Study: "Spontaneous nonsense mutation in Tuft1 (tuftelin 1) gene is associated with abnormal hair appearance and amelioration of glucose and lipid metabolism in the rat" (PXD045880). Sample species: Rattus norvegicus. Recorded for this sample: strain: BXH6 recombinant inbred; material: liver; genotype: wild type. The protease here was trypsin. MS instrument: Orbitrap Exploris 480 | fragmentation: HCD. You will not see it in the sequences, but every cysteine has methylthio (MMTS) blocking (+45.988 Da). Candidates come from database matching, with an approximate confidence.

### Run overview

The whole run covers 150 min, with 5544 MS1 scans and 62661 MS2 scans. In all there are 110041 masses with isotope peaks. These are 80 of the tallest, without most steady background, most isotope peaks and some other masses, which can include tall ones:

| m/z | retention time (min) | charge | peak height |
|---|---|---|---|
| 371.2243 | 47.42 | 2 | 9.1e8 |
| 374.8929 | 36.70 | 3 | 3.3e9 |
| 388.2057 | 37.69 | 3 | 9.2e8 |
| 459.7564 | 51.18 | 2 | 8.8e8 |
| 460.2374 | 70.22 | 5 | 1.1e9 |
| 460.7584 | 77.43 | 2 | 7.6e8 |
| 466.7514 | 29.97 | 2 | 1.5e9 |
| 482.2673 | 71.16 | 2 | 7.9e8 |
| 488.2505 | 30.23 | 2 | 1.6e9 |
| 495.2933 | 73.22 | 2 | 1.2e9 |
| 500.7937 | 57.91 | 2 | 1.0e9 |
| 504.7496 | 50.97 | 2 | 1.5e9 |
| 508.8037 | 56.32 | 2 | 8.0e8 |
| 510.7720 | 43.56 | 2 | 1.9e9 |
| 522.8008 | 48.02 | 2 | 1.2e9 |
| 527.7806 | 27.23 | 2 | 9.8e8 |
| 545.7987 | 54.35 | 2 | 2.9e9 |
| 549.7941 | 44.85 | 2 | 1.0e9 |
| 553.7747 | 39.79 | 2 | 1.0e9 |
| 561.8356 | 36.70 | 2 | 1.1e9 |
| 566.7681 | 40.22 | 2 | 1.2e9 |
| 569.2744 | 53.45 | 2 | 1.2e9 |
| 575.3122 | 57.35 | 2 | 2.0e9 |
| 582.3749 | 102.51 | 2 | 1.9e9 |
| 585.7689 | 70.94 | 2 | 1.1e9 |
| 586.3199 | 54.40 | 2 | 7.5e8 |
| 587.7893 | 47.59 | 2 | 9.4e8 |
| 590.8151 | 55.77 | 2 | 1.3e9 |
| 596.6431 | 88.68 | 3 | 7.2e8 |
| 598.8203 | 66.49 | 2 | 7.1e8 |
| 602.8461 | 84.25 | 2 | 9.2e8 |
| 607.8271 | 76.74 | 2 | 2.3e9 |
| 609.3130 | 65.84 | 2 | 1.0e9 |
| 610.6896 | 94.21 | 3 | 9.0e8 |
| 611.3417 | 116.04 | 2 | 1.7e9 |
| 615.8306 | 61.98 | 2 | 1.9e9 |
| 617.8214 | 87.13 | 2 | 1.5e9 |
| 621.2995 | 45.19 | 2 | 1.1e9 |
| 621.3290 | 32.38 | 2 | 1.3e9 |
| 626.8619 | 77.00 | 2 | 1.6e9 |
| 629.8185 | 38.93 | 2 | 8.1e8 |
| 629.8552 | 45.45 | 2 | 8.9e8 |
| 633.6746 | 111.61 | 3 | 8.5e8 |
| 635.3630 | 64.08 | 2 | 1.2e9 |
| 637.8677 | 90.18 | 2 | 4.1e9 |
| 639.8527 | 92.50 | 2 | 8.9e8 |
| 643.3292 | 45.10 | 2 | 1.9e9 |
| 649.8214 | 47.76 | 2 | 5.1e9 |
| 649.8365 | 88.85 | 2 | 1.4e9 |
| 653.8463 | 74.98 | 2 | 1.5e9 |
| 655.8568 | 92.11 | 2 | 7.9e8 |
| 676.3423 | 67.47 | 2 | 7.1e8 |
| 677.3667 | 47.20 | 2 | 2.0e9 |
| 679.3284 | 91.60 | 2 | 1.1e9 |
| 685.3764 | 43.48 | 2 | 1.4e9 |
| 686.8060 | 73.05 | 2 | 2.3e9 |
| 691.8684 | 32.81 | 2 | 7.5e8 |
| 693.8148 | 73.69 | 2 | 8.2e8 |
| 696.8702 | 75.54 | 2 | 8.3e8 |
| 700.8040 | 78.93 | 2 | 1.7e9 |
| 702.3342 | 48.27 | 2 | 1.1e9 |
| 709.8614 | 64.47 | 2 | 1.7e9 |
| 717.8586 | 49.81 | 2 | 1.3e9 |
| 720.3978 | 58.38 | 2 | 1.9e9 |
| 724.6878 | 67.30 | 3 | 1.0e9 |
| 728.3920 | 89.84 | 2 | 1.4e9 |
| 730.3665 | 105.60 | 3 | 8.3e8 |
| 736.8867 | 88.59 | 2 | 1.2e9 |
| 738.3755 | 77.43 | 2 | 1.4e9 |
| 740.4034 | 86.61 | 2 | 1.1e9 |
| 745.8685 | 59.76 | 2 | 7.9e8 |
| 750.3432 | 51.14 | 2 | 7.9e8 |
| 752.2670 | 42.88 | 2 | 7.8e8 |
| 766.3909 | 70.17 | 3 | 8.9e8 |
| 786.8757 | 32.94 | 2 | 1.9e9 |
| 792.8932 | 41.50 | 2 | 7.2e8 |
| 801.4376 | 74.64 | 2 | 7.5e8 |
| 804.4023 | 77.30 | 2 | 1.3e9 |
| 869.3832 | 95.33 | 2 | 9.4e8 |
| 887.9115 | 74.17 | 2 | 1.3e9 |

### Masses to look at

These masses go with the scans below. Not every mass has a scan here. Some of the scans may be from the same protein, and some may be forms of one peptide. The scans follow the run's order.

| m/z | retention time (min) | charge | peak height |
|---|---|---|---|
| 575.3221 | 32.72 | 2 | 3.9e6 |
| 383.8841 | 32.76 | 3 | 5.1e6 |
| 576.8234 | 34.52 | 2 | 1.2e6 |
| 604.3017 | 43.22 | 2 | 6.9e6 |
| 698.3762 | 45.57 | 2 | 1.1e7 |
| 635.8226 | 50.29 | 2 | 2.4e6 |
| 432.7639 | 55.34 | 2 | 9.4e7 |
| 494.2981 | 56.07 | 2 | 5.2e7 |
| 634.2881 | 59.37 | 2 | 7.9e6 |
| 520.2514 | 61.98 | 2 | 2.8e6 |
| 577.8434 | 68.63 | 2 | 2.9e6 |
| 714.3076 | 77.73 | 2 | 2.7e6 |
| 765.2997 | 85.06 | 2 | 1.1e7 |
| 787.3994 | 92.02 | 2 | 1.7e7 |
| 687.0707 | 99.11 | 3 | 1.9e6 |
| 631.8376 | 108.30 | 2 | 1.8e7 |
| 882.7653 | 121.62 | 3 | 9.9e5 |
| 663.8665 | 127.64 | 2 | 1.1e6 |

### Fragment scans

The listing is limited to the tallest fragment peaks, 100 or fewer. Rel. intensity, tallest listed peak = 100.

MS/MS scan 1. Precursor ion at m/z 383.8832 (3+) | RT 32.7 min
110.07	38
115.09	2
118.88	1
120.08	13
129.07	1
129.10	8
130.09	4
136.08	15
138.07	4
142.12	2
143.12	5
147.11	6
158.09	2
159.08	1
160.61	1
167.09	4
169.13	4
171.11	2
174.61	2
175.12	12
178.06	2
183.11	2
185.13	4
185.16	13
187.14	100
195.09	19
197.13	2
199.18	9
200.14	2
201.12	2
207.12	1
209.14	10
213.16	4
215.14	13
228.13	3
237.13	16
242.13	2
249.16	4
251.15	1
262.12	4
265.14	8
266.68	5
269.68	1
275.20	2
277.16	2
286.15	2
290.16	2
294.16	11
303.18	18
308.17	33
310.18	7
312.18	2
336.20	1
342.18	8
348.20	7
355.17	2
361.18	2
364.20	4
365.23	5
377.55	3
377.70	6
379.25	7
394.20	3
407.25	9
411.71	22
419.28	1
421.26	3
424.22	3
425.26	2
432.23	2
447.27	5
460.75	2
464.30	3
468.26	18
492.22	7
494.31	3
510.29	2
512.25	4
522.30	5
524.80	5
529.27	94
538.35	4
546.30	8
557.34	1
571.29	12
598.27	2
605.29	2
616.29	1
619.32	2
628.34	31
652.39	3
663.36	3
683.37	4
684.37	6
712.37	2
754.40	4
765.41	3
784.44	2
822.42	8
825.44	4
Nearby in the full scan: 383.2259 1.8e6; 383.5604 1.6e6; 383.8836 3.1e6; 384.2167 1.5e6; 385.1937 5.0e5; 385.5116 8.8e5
Hits: {"TLIGHVPEQR": "99%"}
From: Phosphoenolpyruvate carboxykinase [GTP], mitochondrial (Pck2, F1LQJ7)
Assignments: a2 at 187.14 | y4 at 529.27 | imm H at 110.07 | internal-IGH at 308.17 | y5 at 628.34 | y7^2+ at 411.71 | internal-GH at 195.09 | y8^2+ at 468.26 | y2 at 303.18 | internal-HV at 237.13 | b2 at 215.14 | y1 at 175.12 | internal-GHV at 294.16 | internal-HV-CO at 209.14 | y7 at 822.42 | y4^2+ at 265.14 | internal-IG-CO at 143.12 | b5 at 522.30 | y9^2+ at 524.80 | y4-NH3 at 512.25 | internal-GH-CO at 167.09 | internal-LIGH at 421.26 | a5 at 494.31 | y6 at 765.41 | y3 at 432.23 | y1-NH3 at 158.09 | internal-IG at 171.11 | b2-H2O at 197.13 | y2-NH3 at 286.15
Likely interfering peptide: KVHVIFNYK [z=3] - y1 at 147.11 | y2 at 310.18 | b3 at 365.23 | y3 at 424.22 | b4 at 464.30 | y4 at 571.29 | y5 at 684.37

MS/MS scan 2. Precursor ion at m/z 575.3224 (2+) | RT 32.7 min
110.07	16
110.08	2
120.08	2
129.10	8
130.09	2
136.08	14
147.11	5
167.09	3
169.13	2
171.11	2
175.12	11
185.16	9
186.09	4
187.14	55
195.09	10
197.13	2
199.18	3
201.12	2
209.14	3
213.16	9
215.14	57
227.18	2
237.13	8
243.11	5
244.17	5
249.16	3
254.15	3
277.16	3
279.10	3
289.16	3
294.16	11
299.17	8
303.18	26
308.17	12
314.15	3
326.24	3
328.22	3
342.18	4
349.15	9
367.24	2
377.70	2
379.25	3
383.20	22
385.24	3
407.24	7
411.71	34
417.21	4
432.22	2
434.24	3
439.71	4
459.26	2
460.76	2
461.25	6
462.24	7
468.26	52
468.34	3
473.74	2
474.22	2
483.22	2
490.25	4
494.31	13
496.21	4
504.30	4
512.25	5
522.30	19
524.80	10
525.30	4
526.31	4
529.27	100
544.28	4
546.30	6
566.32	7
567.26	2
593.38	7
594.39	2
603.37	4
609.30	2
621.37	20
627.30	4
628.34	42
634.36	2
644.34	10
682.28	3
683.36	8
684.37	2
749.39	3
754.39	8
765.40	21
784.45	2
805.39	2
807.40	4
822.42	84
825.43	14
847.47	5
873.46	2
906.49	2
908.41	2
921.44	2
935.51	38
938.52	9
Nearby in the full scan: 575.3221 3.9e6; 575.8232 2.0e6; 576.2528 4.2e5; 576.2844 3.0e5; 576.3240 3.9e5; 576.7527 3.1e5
Same neutral mass as scan 1, in a different charge state and at about the same time. The peaks in common include scan 1's y3, y4, y5, y6, y7, y7^2+, y8^2+ and y9^2+.
Hits: {"TLIGHVPEQR": "99%"}
From: Phosphoenolpyruvate carboxykinase [GTP], mitochondrial (Pck2, F1LQJ7)
Assignments: y4 at 529.27 | y7 at 822.42 | b2 at 215.14 | a2 at 187.14 | y8^2+ at 468.26 | y5 at 628.34 | y8 at 935.51 | y7^2+ at 411.71 | y2 at 303.18 | y6^2+ at 383.20 | y6 at 765.40 | b6 at 621.37 | b5 at 522.30 | imm H at 110.07 | a5 at 494.31 | internal-IGH at 308.17 | y1 at 175.12 | internal-GHV at 294.16 | y9^2+ at 524.80 | internal-GH at 195.09 | internal-HV at 237.13 | prec-H2O^2+ at 566.32 | internal-IGHV at 407.24 | a6 at 593.38 | b8 at 847.47 | y4-NH3 at 512.25 | b5-H2O at 504.30 | b6-H2O at 603.37 | b3 at 328.22 | internal-GH-CO at 167.09 | internal-LI-CO at 199.18 | b4 at 385.24 | internal-HV-CO at 209.14 | internal-LI at 227.18 | internal-IG at 171.11 | y7-NH3 at 805.39 | b2-H2O at 197.13 | y3 at 432.22
Likely interfering peptide: VLIAAHGNSLR [z=2] - b2 at 213.16 | b3 at 326.24 | y5 at 546.30 | y6 at 683.36 | y8 at 825.43 | y9 at 938.52

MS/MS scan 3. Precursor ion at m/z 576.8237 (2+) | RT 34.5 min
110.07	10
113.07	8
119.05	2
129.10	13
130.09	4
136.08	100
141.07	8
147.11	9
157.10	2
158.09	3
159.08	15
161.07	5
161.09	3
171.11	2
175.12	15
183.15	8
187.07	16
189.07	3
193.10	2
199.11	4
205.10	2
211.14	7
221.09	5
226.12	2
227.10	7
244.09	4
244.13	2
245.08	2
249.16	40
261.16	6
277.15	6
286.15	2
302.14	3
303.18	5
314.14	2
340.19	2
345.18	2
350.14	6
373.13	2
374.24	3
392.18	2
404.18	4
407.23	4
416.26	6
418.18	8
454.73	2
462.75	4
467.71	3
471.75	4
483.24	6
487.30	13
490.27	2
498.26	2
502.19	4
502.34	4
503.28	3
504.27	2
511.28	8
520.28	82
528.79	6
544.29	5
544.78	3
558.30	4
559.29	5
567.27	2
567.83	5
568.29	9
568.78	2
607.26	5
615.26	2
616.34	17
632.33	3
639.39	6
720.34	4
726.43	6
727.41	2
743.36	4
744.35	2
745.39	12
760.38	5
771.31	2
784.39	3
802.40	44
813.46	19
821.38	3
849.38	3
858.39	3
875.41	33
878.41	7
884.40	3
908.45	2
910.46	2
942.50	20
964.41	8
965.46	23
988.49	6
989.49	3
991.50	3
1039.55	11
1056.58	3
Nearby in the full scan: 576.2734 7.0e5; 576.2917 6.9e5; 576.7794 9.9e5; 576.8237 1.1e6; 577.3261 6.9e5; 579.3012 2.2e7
Hits: {"LPESSHTLLR": "99%"}
From: Tubulin-specific chaperone D (rCG_35584, A6HLP7)
Assignments: y9^2+ at 520.28 | y8 at 942.50 | y7 at 813.46 | y1 at 175.12 | y9 at 1039.55 | imm H at 110.07 | y9-H2O^2+ at 511.28 | a2 at 183.15 | b2 at 211.14 | y6 at 726.43 | y5 at 639.39 | y7^2+ at 407.23 | y8^2+ at 471.75 | y8-H2O^2+ at 462.75 | y1-NH3 at 158.09 | b3 at 340.19 | internal-PES at 314.14

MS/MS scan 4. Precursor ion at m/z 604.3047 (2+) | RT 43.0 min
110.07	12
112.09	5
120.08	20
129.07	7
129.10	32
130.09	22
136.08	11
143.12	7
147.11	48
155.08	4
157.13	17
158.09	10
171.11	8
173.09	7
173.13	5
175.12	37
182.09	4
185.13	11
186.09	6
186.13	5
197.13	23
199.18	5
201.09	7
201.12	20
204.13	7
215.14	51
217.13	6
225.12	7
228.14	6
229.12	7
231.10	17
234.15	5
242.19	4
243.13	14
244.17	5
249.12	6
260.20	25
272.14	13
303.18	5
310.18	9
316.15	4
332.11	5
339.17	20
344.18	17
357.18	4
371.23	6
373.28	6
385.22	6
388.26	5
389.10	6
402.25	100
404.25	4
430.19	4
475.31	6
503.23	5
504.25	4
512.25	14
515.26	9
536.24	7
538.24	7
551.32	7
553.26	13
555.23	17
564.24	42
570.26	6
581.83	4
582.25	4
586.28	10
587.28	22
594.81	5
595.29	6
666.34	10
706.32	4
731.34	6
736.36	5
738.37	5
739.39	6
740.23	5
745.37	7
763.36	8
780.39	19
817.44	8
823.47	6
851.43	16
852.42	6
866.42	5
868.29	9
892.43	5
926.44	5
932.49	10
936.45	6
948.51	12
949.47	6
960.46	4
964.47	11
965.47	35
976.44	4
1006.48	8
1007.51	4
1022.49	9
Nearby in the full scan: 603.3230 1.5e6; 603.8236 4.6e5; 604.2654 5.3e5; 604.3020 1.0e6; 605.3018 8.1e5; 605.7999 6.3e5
Hits: {"EINANINEYK": "99%"}
From: Dynamin-binding protein (Dnmbp, M0R4F8)
Assignments: a2 at 215.14 | y1 at 147.11 | y8 at 965.47 | y1-H2O at 129.10 | y1-NH3 at 130.09 | b3-H2O at 339.17 | y6 at 780.39 | y7 at 851.43 | b2 at 243.13 | y4 at 553.26 | imm Y at 136.08 | y5 at 666.34 | y2 at 310.18 | y6-NH3 at 763.36 | b2-H2O at 225.12 | y4-NH3 at 536.24 | prec-H2O^2+ at 595.29 | b3 at 357.18

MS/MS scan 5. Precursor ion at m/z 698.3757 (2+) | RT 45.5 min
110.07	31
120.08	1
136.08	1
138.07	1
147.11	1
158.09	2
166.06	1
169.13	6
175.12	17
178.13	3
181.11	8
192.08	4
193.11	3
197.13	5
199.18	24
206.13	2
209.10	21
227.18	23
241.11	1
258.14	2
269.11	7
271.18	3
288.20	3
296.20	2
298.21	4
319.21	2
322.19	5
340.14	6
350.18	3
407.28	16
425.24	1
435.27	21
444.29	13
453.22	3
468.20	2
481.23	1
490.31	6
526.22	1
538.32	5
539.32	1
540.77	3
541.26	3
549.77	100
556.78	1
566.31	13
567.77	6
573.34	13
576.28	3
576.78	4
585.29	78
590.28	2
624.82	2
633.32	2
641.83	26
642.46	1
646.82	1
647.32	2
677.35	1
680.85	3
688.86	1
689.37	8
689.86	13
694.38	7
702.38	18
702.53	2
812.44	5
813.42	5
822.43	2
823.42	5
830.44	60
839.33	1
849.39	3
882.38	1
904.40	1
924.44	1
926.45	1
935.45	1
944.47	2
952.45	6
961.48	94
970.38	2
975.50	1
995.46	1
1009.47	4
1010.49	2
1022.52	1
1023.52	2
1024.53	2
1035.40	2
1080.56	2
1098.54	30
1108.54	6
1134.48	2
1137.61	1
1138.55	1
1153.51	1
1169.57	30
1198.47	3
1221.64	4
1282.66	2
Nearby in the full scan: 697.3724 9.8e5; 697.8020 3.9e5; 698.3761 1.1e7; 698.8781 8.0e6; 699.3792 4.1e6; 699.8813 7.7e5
Hits: {"LLAHMQEEGVIR": "99%"}
From: Phosphoenolpyruvate carboxykinase, cytosolic [GTP] (Pck1, P07379)
Assignments: y9^2+ at 549.77 | y8 at 961.48 | y10^2+ at 585.29 | y7 at 830.44 | imm H at 110.07 | y10 at 1169.57 | y9 at 1098.54 | y11^2+ at 641.83 | a2 at 199.18 | b2 at 227.18 | internal-AH at 209.10 | b4 at 435.27 | y6 at 702.38 | y1 at 175.12 | a4 at 407.28 | y4 at 444.29 | b5 at 566.31 | prec-NH3^2+ at 689.86 | y5 at 573.34 | internal-AH-CO at 181.11 | prec-H2O^2+ at 689.37 | b6 at 694.38 | internal-HM at 269.11 | b10 at 1108.54 | b8 at 952.45 | internal-AHM at 340.14 | internal-LAH at 322.19 | y7-NH3 at 813.42 | y10-NH3^2+ at 576.78 | b11 at 1221.64 | b3 at 298.21 | b9 at 1009.47 | y2 at 288.20 | y2-NH3 at 271.18 | y9-H2O^2+ at 540.77 | y10-H2O^2+ at 576.28 | y9-NH3^2+ at 541.26 | y1-NH3 at 158.09 | y11 at 1282.66 | internal-AHMQ at 468.20 | y11-NH3^2+ at 633.32 | internal-HM-CO at 241.11

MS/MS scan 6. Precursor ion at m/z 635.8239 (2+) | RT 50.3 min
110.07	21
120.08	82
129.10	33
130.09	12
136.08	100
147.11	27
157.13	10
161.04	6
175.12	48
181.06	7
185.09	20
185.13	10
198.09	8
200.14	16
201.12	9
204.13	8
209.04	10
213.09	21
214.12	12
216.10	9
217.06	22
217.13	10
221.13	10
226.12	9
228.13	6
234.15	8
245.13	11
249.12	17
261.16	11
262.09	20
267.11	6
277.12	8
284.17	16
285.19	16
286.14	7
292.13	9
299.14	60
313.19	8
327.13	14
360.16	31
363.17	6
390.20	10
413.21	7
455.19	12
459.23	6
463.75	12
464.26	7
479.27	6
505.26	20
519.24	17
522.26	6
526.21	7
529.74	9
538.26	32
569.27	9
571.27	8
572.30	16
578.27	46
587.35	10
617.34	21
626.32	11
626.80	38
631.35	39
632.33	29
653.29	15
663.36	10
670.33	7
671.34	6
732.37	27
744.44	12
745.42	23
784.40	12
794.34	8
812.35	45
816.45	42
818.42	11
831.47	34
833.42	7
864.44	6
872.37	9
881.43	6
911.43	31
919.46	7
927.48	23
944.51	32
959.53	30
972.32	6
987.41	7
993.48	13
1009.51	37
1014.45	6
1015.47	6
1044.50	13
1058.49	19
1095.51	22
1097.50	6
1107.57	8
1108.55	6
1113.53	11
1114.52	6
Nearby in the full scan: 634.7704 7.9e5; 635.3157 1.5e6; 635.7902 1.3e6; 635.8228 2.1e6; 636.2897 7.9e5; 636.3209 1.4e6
Hits: {"YYQAILEENK": "99%"}
From: Tubulin tyrosine ligase like 12 (Ttll12, D4A1Q9)
Assignments: imm Y at 136.08 | a2 at 299.14 | y7 at 816.45 | y1-H2O at 129.10 | y8 at 944.51 | y5 at 632.33 | y1 at 147.11 | y6 at 745.42 | y8-NH3 at 927.48 | y4 at 519.24 | b2 at 327.13 | y1-NH3 at 130.09 | y8-H2O^2+ at 463.75 | b3 at 455.19 | y2 at 261.16 | y3 at 390.20 | y9 at 1107.57 | b7 at 881.43 | internal-YQA at 363.17
Likely interfering peptide: VGGVQSLGGTGALR [z=2] - y1 at 175.12 | b3 at 214.12 | b4 at 313.19 | y7 at 631.35 | y8 at 744.44 | y9 at 831.47 | y10 at 959.53

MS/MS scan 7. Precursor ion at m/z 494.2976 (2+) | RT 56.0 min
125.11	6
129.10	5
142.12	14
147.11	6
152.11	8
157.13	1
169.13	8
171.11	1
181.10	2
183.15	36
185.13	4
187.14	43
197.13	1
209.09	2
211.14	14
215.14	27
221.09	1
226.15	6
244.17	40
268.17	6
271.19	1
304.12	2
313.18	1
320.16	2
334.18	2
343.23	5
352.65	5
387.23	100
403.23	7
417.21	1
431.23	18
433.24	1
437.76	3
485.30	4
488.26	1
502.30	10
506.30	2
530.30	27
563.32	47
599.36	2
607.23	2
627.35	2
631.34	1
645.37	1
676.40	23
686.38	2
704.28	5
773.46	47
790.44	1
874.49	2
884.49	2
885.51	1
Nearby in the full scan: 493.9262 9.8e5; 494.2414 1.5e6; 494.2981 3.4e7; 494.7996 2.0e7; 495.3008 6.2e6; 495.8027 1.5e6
Hits: {"LTPIGYVPK": "99%"}
From: Phosphoenolpyruvate carboxykinase, cytosolic [GTP] (Pck1, P07379)
Assignments: y7^2+ at 387.23 | y7 at 773.46 | y5 at 563.32 | a2 at 187.14 | y2 at 244.17 | internal-PI-CO at 183.15 | b2 at 215.14 | internal-PIGYV at 530.30 | y6 at 676.40 | internal-PIGY at 431.23 | internal-PI at 211.14 | y2-H2O at 226.15 | internal-PIG at 268.17 | y1 at 147.11 | y3 at 343.23 | y1-H2O at 129.10 | prec-H2O^2+ at 485.30 | y8^2+ at 437.76 | internal-GYV at 320.16 | b6-H2O at 627.35 | internal-IGY at 334.18 | y4 at 506.30 | internal-IG at 171.11 | b2-H2O at 197.13 | internal-GY at 221.09 | internal-GYVP at 417.21

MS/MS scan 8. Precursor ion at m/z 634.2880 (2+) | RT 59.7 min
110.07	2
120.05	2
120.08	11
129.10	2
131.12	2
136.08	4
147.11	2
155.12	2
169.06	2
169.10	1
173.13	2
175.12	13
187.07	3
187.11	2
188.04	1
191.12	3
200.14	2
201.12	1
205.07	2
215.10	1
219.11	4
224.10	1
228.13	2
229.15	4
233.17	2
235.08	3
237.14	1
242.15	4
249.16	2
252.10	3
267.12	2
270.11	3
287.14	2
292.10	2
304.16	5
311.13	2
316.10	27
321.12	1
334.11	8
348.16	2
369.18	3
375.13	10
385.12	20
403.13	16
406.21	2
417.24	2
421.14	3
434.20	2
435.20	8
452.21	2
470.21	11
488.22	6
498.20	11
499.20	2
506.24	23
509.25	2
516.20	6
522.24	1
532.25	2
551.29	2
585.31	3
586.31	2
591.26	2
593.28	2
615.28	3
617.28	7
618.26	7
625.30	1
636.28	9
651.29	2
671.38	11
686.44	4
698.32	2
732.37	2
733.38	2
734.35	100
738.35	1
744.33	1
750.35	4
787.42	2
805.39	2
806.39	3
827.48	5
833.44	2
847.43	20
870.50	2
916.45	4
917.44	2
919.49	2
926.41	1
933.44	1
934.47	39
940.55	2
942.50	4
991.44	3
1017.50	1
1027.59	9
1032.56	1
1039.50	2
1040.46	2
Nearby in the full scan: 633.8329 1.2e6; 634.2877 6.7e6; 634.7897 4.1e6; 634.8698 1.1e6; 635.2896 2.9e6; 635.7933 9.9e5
Hits: {"EGM[Oxidation]SIVEAMER": "99%"}
From: Peptidyl-prolyl cis-trans isomerase A (Ppia, P10111)
Assignments: y6 at 734.35 | y8 at 934.47 | b3-H2O at 316.10 | y4 at 506.24 | y7 at 847.43 | b4-H2O at 403.13 | y1 at 175.12 | y3 at 435.20 | b3 at 334.11 | y2 at 304.16 | y8-H2O at 916.45 | b2 at 187.07 | b3-CH4SO at 270.11 | internal-M[Oxidation]S at 235.08 | b4 at 421.14 | b6-H2O at 615.28 | b2-H2O at 169.06 | internal-SI-CO at 173.13 | y8-NH3 at 917.44 | internal-M[Oxidation]SI at 348.16 | y2-NH3 at 287.14 | y9-H2O^2+ at 532.25 | internal-GM[Oxidation]S at 292.10 | internal-GM[Oxidation] at 205.07 | y9-CH4SO at 1017.50 | b7-H2O at 744.33 | internal-SI at 201.12
Likely interfering peptide: LQSLGVPVAAASR [z=2] - b2 at 242.15 | y7 at 671.38 | y9 at 827.48 | y10 at 940.55 | y11 at 1027.59

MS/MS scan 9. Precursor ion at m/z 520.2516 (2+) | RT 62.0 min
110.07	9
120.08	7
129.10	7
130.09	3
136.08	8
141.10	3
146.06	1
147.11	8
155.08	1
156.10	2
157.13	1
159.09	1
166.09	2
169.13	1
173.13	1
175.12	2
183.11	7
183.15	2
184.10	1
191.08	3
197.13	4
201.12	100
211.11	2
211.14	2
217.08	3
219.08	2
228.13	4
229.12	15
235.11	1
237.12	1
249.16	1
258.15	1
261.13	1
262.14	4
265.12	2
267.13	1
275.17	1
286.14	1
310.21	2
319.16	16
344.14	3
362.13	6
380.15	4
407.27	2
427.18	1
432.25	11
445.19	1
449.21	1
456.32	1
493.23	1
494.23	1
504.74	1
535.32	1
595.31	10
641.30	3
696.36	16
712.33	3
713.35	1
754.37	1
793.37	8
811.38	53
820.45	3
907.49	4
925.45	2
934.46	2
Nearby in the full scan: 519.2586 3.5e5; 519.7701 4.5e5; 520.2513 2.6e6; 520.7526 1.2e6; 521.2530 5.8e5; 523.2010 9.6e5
Hits: {"DLDTYLGDK": "99%"}
From: Hematopoietic prostaglandin D synthase (Hpgds, O35543)
Assignments: a2 at 201.12 | y7 at 811.38 | y3 at 319.16 | y6 at 696.36 | b2 at 229.12 | y4 at 432.25 | y5 at 595.31 | y7-H2O at 793.37 | imm Y at 136.08 | y1 at 147.11 | y1-H2O at 129.10 | internal-DTY-H2O at 362.13 | internal-DTY at 380.15 | y2 at 262.14 | y1-NH3 at 130.09 | b3 at 344.14 | internal-DT at 217.08 | internal-TY at 265.12 | b2-H2O at 211.11 | b4 at 445.19 | b4-H2O at 427.18 | internal-YLGD at 449.21 | internal-LGD at 286.14 | internal-LDTY at 493.23 | internal-TY-CO at 237.12

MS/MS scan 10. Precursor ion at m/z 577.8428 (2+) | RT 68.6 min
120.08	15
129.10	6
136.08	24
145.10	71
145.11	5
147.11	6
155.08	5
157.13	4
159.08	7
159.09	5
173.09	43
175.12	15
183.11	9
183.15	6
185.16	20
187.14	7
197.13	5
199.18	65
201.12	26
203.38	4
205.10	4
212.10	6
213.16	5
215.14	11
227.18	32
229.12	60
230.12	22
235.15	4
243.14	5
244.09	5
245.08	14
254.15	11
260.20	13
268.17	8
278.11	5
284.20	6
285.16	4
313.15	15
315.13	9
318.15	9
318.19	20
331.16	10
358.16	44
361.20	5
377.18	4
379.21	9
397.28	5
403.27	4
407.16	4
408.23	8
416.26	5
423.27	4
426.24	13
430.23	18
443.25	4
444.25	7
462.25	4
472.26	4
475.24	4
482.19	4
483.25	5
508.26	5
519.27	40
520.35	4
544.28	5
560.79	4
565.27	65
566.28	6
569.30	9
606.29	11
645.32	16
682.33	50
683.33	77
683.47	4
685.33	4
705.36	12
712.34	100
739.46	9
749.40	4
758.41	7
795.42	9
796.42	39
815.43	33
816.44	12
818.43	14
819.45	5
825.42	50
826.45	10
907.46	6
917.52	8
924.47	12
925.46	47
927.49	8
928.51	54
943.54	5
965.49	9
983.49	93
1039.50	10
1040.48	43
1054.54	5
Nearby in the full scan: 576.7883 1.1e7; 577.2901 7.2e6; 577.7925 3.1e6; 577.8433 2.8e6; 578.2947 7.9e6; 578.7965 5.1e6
Hits: {"LILGITNPEGK": "90%"}
From: Phosphoenolpyruvate carboxykinase, cytosolic [GTP] (Pck1, P07379)
Assignments: a2 at 199.18 | y9 at 928.51 | y8 at 815.43 | b2 at 227.18 | y4 at 430.23 | y6 at 645.32 | y7 at 758.41 | y1-H2O at 129.10 | y1 at 147.11 | y5 at 544.28 | b4 at 397.28

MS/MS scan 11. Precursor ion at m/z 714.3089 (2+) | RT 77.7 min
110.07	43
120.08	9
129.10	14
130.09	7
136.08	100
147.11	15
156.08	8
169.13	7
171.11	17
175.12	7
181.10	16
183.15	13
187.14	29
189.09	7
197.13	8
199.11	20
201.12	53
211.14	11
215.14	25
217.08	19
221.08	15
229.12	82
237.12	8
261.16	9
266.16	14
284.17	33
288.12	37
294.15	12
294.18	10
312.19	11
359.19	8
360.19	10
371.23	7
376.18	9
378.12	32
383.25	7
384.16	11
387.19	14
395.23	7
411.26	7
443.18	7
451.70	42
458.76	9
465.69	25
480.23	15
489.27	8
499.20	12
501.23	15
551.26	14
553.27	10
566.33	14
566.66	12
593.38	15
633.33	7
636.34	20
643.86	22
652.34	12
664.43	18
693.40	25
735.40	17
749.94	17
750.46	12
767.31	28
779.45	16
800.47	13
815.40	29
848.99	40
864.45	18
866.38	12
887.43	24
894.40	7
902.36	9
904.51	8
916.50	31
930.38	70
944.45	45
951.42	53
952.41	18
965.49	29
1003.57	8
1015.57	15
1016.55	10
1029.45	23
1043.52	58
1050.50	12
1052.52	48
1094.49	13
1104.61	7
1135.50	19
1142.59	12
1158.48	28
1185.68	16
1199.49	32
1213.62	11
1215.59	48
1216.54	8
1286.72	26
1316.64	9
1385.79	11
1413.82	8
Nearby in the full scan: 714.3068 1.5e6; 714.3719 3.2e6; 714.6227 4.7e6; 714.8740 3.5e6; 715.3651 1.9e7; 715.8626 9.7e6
Hits: {"VECVGDDIAWM[Oxidation]K": "99%"}
From: Phosphoenolpyruvate carboxykinase, cytosolic [GTP] (Pck1, P07379)
Assignments: b2 at 229.12 | b9-H2O at 930.38 | y8 at 951.42 | a2 at 201.12 | b3 at 378.12 | y10 at 1199.49 | y8-CH4SO at 887.43 | y10-CH4SO at 1135.50 | y1 at 147.11 | y3 at 480.23 | y4 at 551.26 | y1-H2O at 129.10 | y9 at 1050.50 | y2 at 294.15 | y1-NH3 at 130.09 | y7 at 894.40

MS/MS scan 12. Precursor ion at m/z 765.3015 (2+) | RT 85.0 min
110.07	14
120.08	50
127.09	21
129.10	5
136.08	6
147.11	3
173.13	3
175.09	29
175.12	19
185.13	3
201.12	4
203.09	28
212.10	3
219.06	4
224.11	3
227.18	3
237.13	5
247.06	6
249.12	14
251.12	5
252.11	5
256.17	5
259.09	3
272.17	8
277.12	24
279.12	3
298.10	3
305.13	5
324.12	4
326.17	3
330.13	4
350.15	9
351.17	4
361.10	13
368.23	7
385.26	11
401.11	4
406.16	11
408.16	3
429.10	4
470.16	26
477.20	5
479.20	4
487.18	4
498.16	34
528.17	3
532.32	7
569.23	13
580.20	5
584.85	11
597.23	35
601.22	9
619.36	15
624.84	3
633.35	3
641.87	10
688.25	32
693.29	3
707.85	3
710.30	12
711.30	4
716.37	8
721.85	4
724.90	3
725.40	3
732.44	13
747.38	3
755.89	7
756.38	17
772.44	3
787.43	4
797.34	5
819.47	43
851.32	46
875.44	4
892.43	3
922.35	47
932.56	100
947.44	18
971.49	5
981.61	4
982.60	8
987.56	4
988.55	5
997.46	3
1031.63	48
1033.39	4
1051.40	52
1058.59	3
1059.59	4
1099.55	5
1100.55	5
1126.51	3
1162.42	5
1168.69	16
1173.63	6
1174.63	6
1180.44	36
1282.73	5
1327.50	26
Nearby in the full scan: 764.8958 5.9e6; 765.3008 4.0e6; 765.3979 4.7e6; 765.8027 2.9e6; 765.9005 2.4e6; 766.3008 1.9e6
Hits: {"AMFEEAYSNYCR": "99%"}
From: Atypical kinase COQ8A, mitochondrial (Coq8a, Q5BJQ0)
Assignments: y8 at 1051.40 | imm F at 120.08 | y7 at 922.35 | y6 at 851.32 | y9 at 1180.44 | y5 at 688.25 | a2 at 175.09 | b2 at 203.09 | y10 at 1327.50 | y1 at 175.12 | internal-FEE at 406.16 | b3 at 350.15 | y4 at 601.22 | imm Y at 136.08 | internal-FEEA at 477.20 | internal-EEA at 330.13 | y3 at 487.18 | y8-H2O at 1033.39 | b4 at 479.20 | y2 at 324.12 | internal-MFE at 408.16

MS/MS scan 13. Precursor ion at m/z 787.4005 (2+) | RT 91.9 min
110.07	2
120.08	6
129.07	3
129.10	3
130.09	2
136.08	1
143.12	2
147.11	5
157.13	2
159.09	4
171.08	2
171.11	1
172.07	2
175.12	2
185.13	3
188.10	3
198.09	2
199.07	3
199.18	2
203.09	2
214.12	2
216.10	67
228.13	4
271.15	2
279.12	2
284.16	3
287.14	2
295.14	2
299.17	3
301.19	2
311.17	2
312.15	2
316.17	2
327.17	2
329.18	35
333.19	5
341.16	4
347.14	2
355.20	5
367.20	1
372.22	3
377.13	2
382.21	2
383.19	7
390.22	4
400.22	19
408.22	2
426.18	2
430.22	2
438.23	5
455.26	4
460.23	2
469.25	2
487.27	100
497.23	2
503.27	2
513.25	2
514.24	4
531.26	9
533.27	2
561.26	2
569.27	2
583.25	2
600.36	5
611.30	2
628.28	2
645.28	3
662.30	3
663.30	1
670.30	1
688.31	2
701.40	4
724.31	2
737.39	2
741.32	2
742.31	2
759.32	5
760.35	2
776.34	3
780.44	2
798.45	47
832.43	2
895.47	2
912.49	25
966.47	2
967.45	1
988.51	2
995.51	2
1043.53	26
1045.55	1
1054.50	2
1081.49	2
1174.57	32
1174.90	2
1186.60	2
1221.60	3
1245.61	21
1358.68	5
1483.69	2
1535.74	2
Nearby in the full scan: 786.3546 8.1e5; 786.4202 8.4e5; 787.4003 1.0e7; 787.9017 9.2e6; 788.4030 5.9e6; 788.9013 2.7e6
Hits: {"TNLAMMNPTLPGWK": "99%"}
From: Phosphoenolpyruvate carboxykinase, cytosolic [GTP] (Pck1, P07379)
Assignments: y4 at 487.27 | b2 at 216.10 | y7 at 798.45 | b3 at 329.18 | y10 at 1174.57 | y9 at 1043.53 | y8 at 912.49 | y11 at 1245.61 | b4 at 400.22 | b5 at 531.26 | b4-NH3 at 383.19 | y5 at 600.36 | y2 at 333.19 | b7-NH3 at 759.32 | y1 at 147.11 | internal-PGW at 341.16 | imm W at 159.09 | y3 at 390.22 | internal-NL at 228.13 | y6 at 701.40 | internal-NLA at 299.17 | b2-NH3 at 199.07 | internal-LA at 185.13 | a4 at 372.22 | y1-H2O at 129.10 | b6 at 662.30 | a2 at 188.10 | b7 at 776.34 | y1-NH3 at 130.09 | y2-NH3 at 316.17 | b4-H2O at 382.21 | a5 at 503.27 | a3 at 301.19 | internal-LA-CO at 157.13 | internal-NLAM at 430.22 | internal-MMN at 377.13 | b2-H2O at 198.09 | b5-H2O at 513.25 | b3-H2O at 311.17 | y7-H2O at 780.44 | y4-H2O at 469.25 | b3-NH3 at 312.15 | y8-NH3 at 895.47 | internal-AM at 203.09

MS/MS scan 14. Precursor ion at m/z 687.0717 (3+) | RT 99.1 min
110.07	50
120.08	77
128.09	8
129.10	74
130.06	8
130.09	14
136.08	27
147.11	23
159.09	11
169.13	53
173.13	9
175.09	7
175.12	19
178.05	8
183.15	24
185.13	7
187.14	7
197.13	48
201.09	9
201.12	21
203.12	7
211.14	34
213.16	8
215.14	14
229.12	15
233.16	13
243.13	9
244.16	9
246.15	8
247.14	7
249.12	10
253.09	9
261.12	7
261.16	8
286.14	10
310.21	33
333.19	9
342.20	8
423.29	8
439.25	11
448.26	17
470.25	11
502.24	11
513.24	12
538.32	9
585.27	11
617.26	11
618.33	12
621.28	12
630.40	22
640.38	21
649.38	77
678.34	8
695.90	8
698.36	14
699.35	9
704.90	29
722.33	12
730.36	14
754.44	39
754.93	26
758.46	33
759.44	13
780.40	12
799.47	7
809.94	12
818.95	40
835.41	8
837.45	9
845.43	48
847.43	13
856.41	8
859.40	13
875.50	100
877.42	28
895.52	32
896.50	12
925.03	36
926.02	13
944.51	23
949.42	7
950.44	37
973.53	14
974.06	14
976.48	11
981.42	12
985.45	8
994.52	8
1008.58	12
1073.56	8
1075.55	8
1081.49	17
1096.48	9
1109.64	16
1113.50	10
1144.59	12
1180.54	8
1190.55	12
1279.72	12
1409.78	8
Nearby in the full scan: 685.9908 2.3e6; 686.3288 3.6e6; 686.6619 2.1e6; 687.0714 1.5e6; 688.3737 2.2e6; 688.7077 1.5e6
Hits: {"IPVLEVEGLTLHQSLAIAR": "99%"}
From: Hematopoietic prostaglandin D synthase (Hpgds, O35543)
Assignments: y16^2+ at 875.50 | y18^3+ at 649.38 | imm H at 110.07 | y15^2+ at 818.95 | y14^2+ at 754.44 | y17^2+ at 925.03 | b2 at 211.14 | b3 at 310.21 | y7 at 758.46 | y8 at 895.52 | y13^2+ at 704.90 | a2 at 183.15 | y6 at 630.40 | y12^2+ at 640.38 | y1 at 175.12 | y8^2+ at 448.26 | y10 at 1109.64 | y12 at 1279.72 | y9 at 1008.58 | y15-H2O^2+ at 809.94 | y8-H2O^2+ at 439.25 | internal-VEG at 286.14 | b4 at 423.29 | y13-H2O^2+ at 695.90 | y2 at 246.15

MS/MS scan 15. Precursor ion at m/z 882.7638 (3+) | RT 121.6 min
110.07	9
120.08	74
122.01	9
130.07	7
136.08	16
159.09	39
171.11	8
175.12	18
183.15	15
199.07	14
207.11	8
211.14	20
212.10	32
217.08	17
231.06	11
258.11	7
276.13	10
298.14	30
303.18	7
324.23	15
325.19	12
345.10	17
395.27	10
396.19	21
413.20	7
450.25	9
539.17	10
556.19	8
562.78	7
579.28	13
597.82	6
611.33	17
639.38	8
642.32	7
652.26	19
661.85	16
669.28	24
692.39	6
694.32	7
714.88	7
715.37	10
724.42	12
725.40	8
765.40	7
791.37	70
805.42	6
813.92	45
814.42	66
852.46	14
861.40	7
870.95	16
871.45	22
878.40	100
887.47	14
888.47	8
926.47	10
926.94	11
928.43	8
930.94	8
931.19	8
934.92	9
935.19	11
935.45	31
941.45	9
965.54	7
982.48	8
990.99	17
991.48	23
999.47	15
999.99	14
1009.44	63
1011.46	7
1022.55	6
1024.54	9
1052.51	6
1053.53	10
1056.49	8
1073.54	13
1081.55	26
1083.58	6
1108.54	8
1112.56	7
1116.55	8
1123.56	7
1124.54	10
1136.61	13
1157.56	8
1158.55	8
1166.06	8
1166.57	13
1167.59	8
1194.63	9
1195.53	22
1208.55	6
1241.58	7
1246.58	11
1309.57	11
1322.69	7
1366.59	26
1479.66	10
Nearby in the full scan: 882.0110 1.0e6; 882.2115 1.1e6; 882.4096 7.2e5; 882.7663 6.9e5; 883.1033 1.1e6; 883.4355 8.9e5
Hits: {"DTVPLLAGGASGQLGNWMSPDEFQR": "99%"}
From: Phosphoenolpyruvate carboxykinase [GTP], mitochondrial (Pck2, F1LQJ7)
Assignments: y7 at 878.40 | imm F at 120.08 | y6 at 791.37 | y8 at 1009.44 | imm W at 159.09 | b3-H2O at 298.14 | y11 at 1366.59 | y9 at 1195.53 | y6^2+ at 396.19 | y1 at 175.12 | b2 at 217.08 | internal-PLL at 324.23 | b2-H2O at 199.07 | y22^2+ M+1 at 1166.57 | y4 at 579.28 | y10 at 1309.57 | y12 at 1479.66 | internal-PLLA at 395.27 | y3 at 450.25 | y22^2+ at 1166.06 | b6 at 639.38 | b13 at 1167.59 | y22-NH3^2+ at 1157.56 | y21-H2O^2+ at 1108.54 | b4 at 413.20 | y5 at 694.32 | y2 at 303.18 | b7-H2O at 692.39

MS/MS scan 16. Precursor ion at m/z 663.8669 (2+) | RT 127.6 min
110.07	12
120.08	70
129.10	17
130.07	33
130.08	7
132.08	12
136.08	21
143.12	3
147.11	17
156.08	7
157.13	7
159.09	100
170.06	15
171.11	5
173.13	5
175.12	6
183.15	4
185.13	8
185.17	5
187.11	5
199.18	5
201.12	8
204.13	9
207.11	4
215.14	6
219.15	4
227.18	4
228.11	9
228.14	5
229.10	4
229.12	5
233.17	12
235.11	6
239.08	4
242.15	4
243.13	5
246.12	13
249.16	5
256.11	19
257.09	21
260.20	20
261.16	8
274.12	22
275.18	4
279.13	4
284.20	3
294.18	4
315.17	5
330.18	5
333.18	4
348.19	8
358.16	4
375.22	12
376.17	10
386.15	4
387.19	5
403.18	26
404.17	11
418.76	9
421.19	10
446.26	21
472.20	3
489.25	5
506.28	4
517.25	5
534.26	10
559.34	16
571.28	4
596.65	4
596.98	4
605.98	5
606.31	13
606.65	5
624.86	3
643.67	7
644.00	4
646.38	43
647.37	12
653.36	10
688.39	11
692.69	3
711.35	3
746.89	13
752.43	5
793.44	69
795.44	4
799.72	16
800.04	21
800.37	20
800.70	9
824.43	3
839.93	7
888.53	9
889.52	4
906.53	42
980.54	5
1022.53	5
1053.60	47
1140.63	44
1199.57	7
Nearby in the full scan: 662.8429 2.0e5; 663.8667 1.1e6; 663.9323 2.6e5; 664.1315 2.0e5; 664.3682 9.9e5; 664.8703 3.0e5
Hits: {"WSFLFSLADLK": "90%"}
From: TBC1 domain family, member 15 (Tbc1d15, F7EZ89)
Assignments: imm W at 159.09 | imm F at 120.08 | y7 at 793.44 | y9 at 1053.60 | y10 at 1140.63 | y6 at 646.38 | y8 at 906.53 | b3-H2O at 403.18 | b2 at 274.12 | y4 at 446.26 | y2 at 260.20 | b2-H2O at 256.11 | y1-H2O at 129.10 | y1 at 147.11 | y5 at 559.34 | a2 at 246.12 | y3 at 375.22 | internal-FL-CO at 233.17 | b3 at 421.19 | internal-LA at 185.13 | internal-SFL at 348.19 | internal-FL at 261.16 | internal-SL at 201.12 | y1-NH3 at 130.08 | internal-LA-CO at 157.13 | internal-SF at 235.11 | internal-SL-CO at 173.13 | internal-SLAD at 387.19 | internal-DL at 229.12 | internal-SFL-H2O at 330.18 | internal-SF-CO at 207.11

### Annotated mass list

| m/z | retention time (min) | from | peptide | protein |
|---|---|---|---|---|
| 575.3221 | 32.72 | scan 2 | TLIGHVPEQR | Pck2 |
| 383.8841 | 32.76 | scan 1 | TLIGHVPEQR | Pck2 |
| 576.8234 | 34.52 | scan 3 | LPESSHTLLR | Tubulin-specific chaperone D (A6HLP7) |
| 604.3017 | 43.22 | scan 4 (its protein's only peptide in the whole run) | EINANINEYK | Dnmbp (rests on one peptide) |
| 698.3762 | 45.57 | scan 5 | LLAHMQEEGVIR | Pck1 |
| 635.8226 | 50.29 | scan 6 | YYQAILEENK | Ttll12 |
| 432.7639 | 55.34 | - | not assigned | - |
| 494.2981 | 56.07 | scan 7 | LTPIGYVPK | Pck1 |
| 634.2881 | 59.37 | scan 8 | EGM[Oxidation]SIVEAMER | Ppia |
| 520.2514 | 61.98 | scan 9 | DLDTYLGDK | Hpgds |
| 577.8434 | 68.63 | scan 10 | LILGITNPEGK | Pck1 |
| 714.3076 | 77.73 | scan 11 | VECVGDDIAWM[Oxidation]K | Pck1 |
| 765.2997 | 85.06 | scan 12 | AMFEEAYSNYCR | Coq8a |
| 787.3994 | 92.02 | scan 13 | TNLAMMNPTLPGWK | Pck1 |
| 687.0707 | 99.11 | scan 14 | IPVLEVEGLTLHQSLAIAR | Hpgds |
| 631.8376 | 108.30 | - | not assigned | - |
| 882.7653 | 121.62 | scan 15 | DTVPLLAGGASGQLGNWMSPDEFQR | Pck2 |
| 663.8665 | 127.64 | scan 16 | WSFLFSLADLK | Tbc1d15 |

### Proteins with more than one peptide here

- Scans 1, 2 and 15: 2 peptides of Phosphoenolpyruvate carboxykinase [GTP], mitochondrial (Pck2, F1LQJ7). These scans cover residues 145-169 and 262-271 of its 667 residues.
- Scans 5, 7, 10, 11 and 13: 5 peptides of Phosphoenolpyruvate carboxykinase, cytosolic [GTP] (Pck1, P07379). These scans cover residues 56-67, 266-276, 291-316 and 552-560 of its 622 residues.
- Scans 9 and 14: 2 peptides of Hematopoietic prostaglandin D synthase (Hpgds, O35543). These scans cover residues 51-69 and 130-138 of its 199 residues.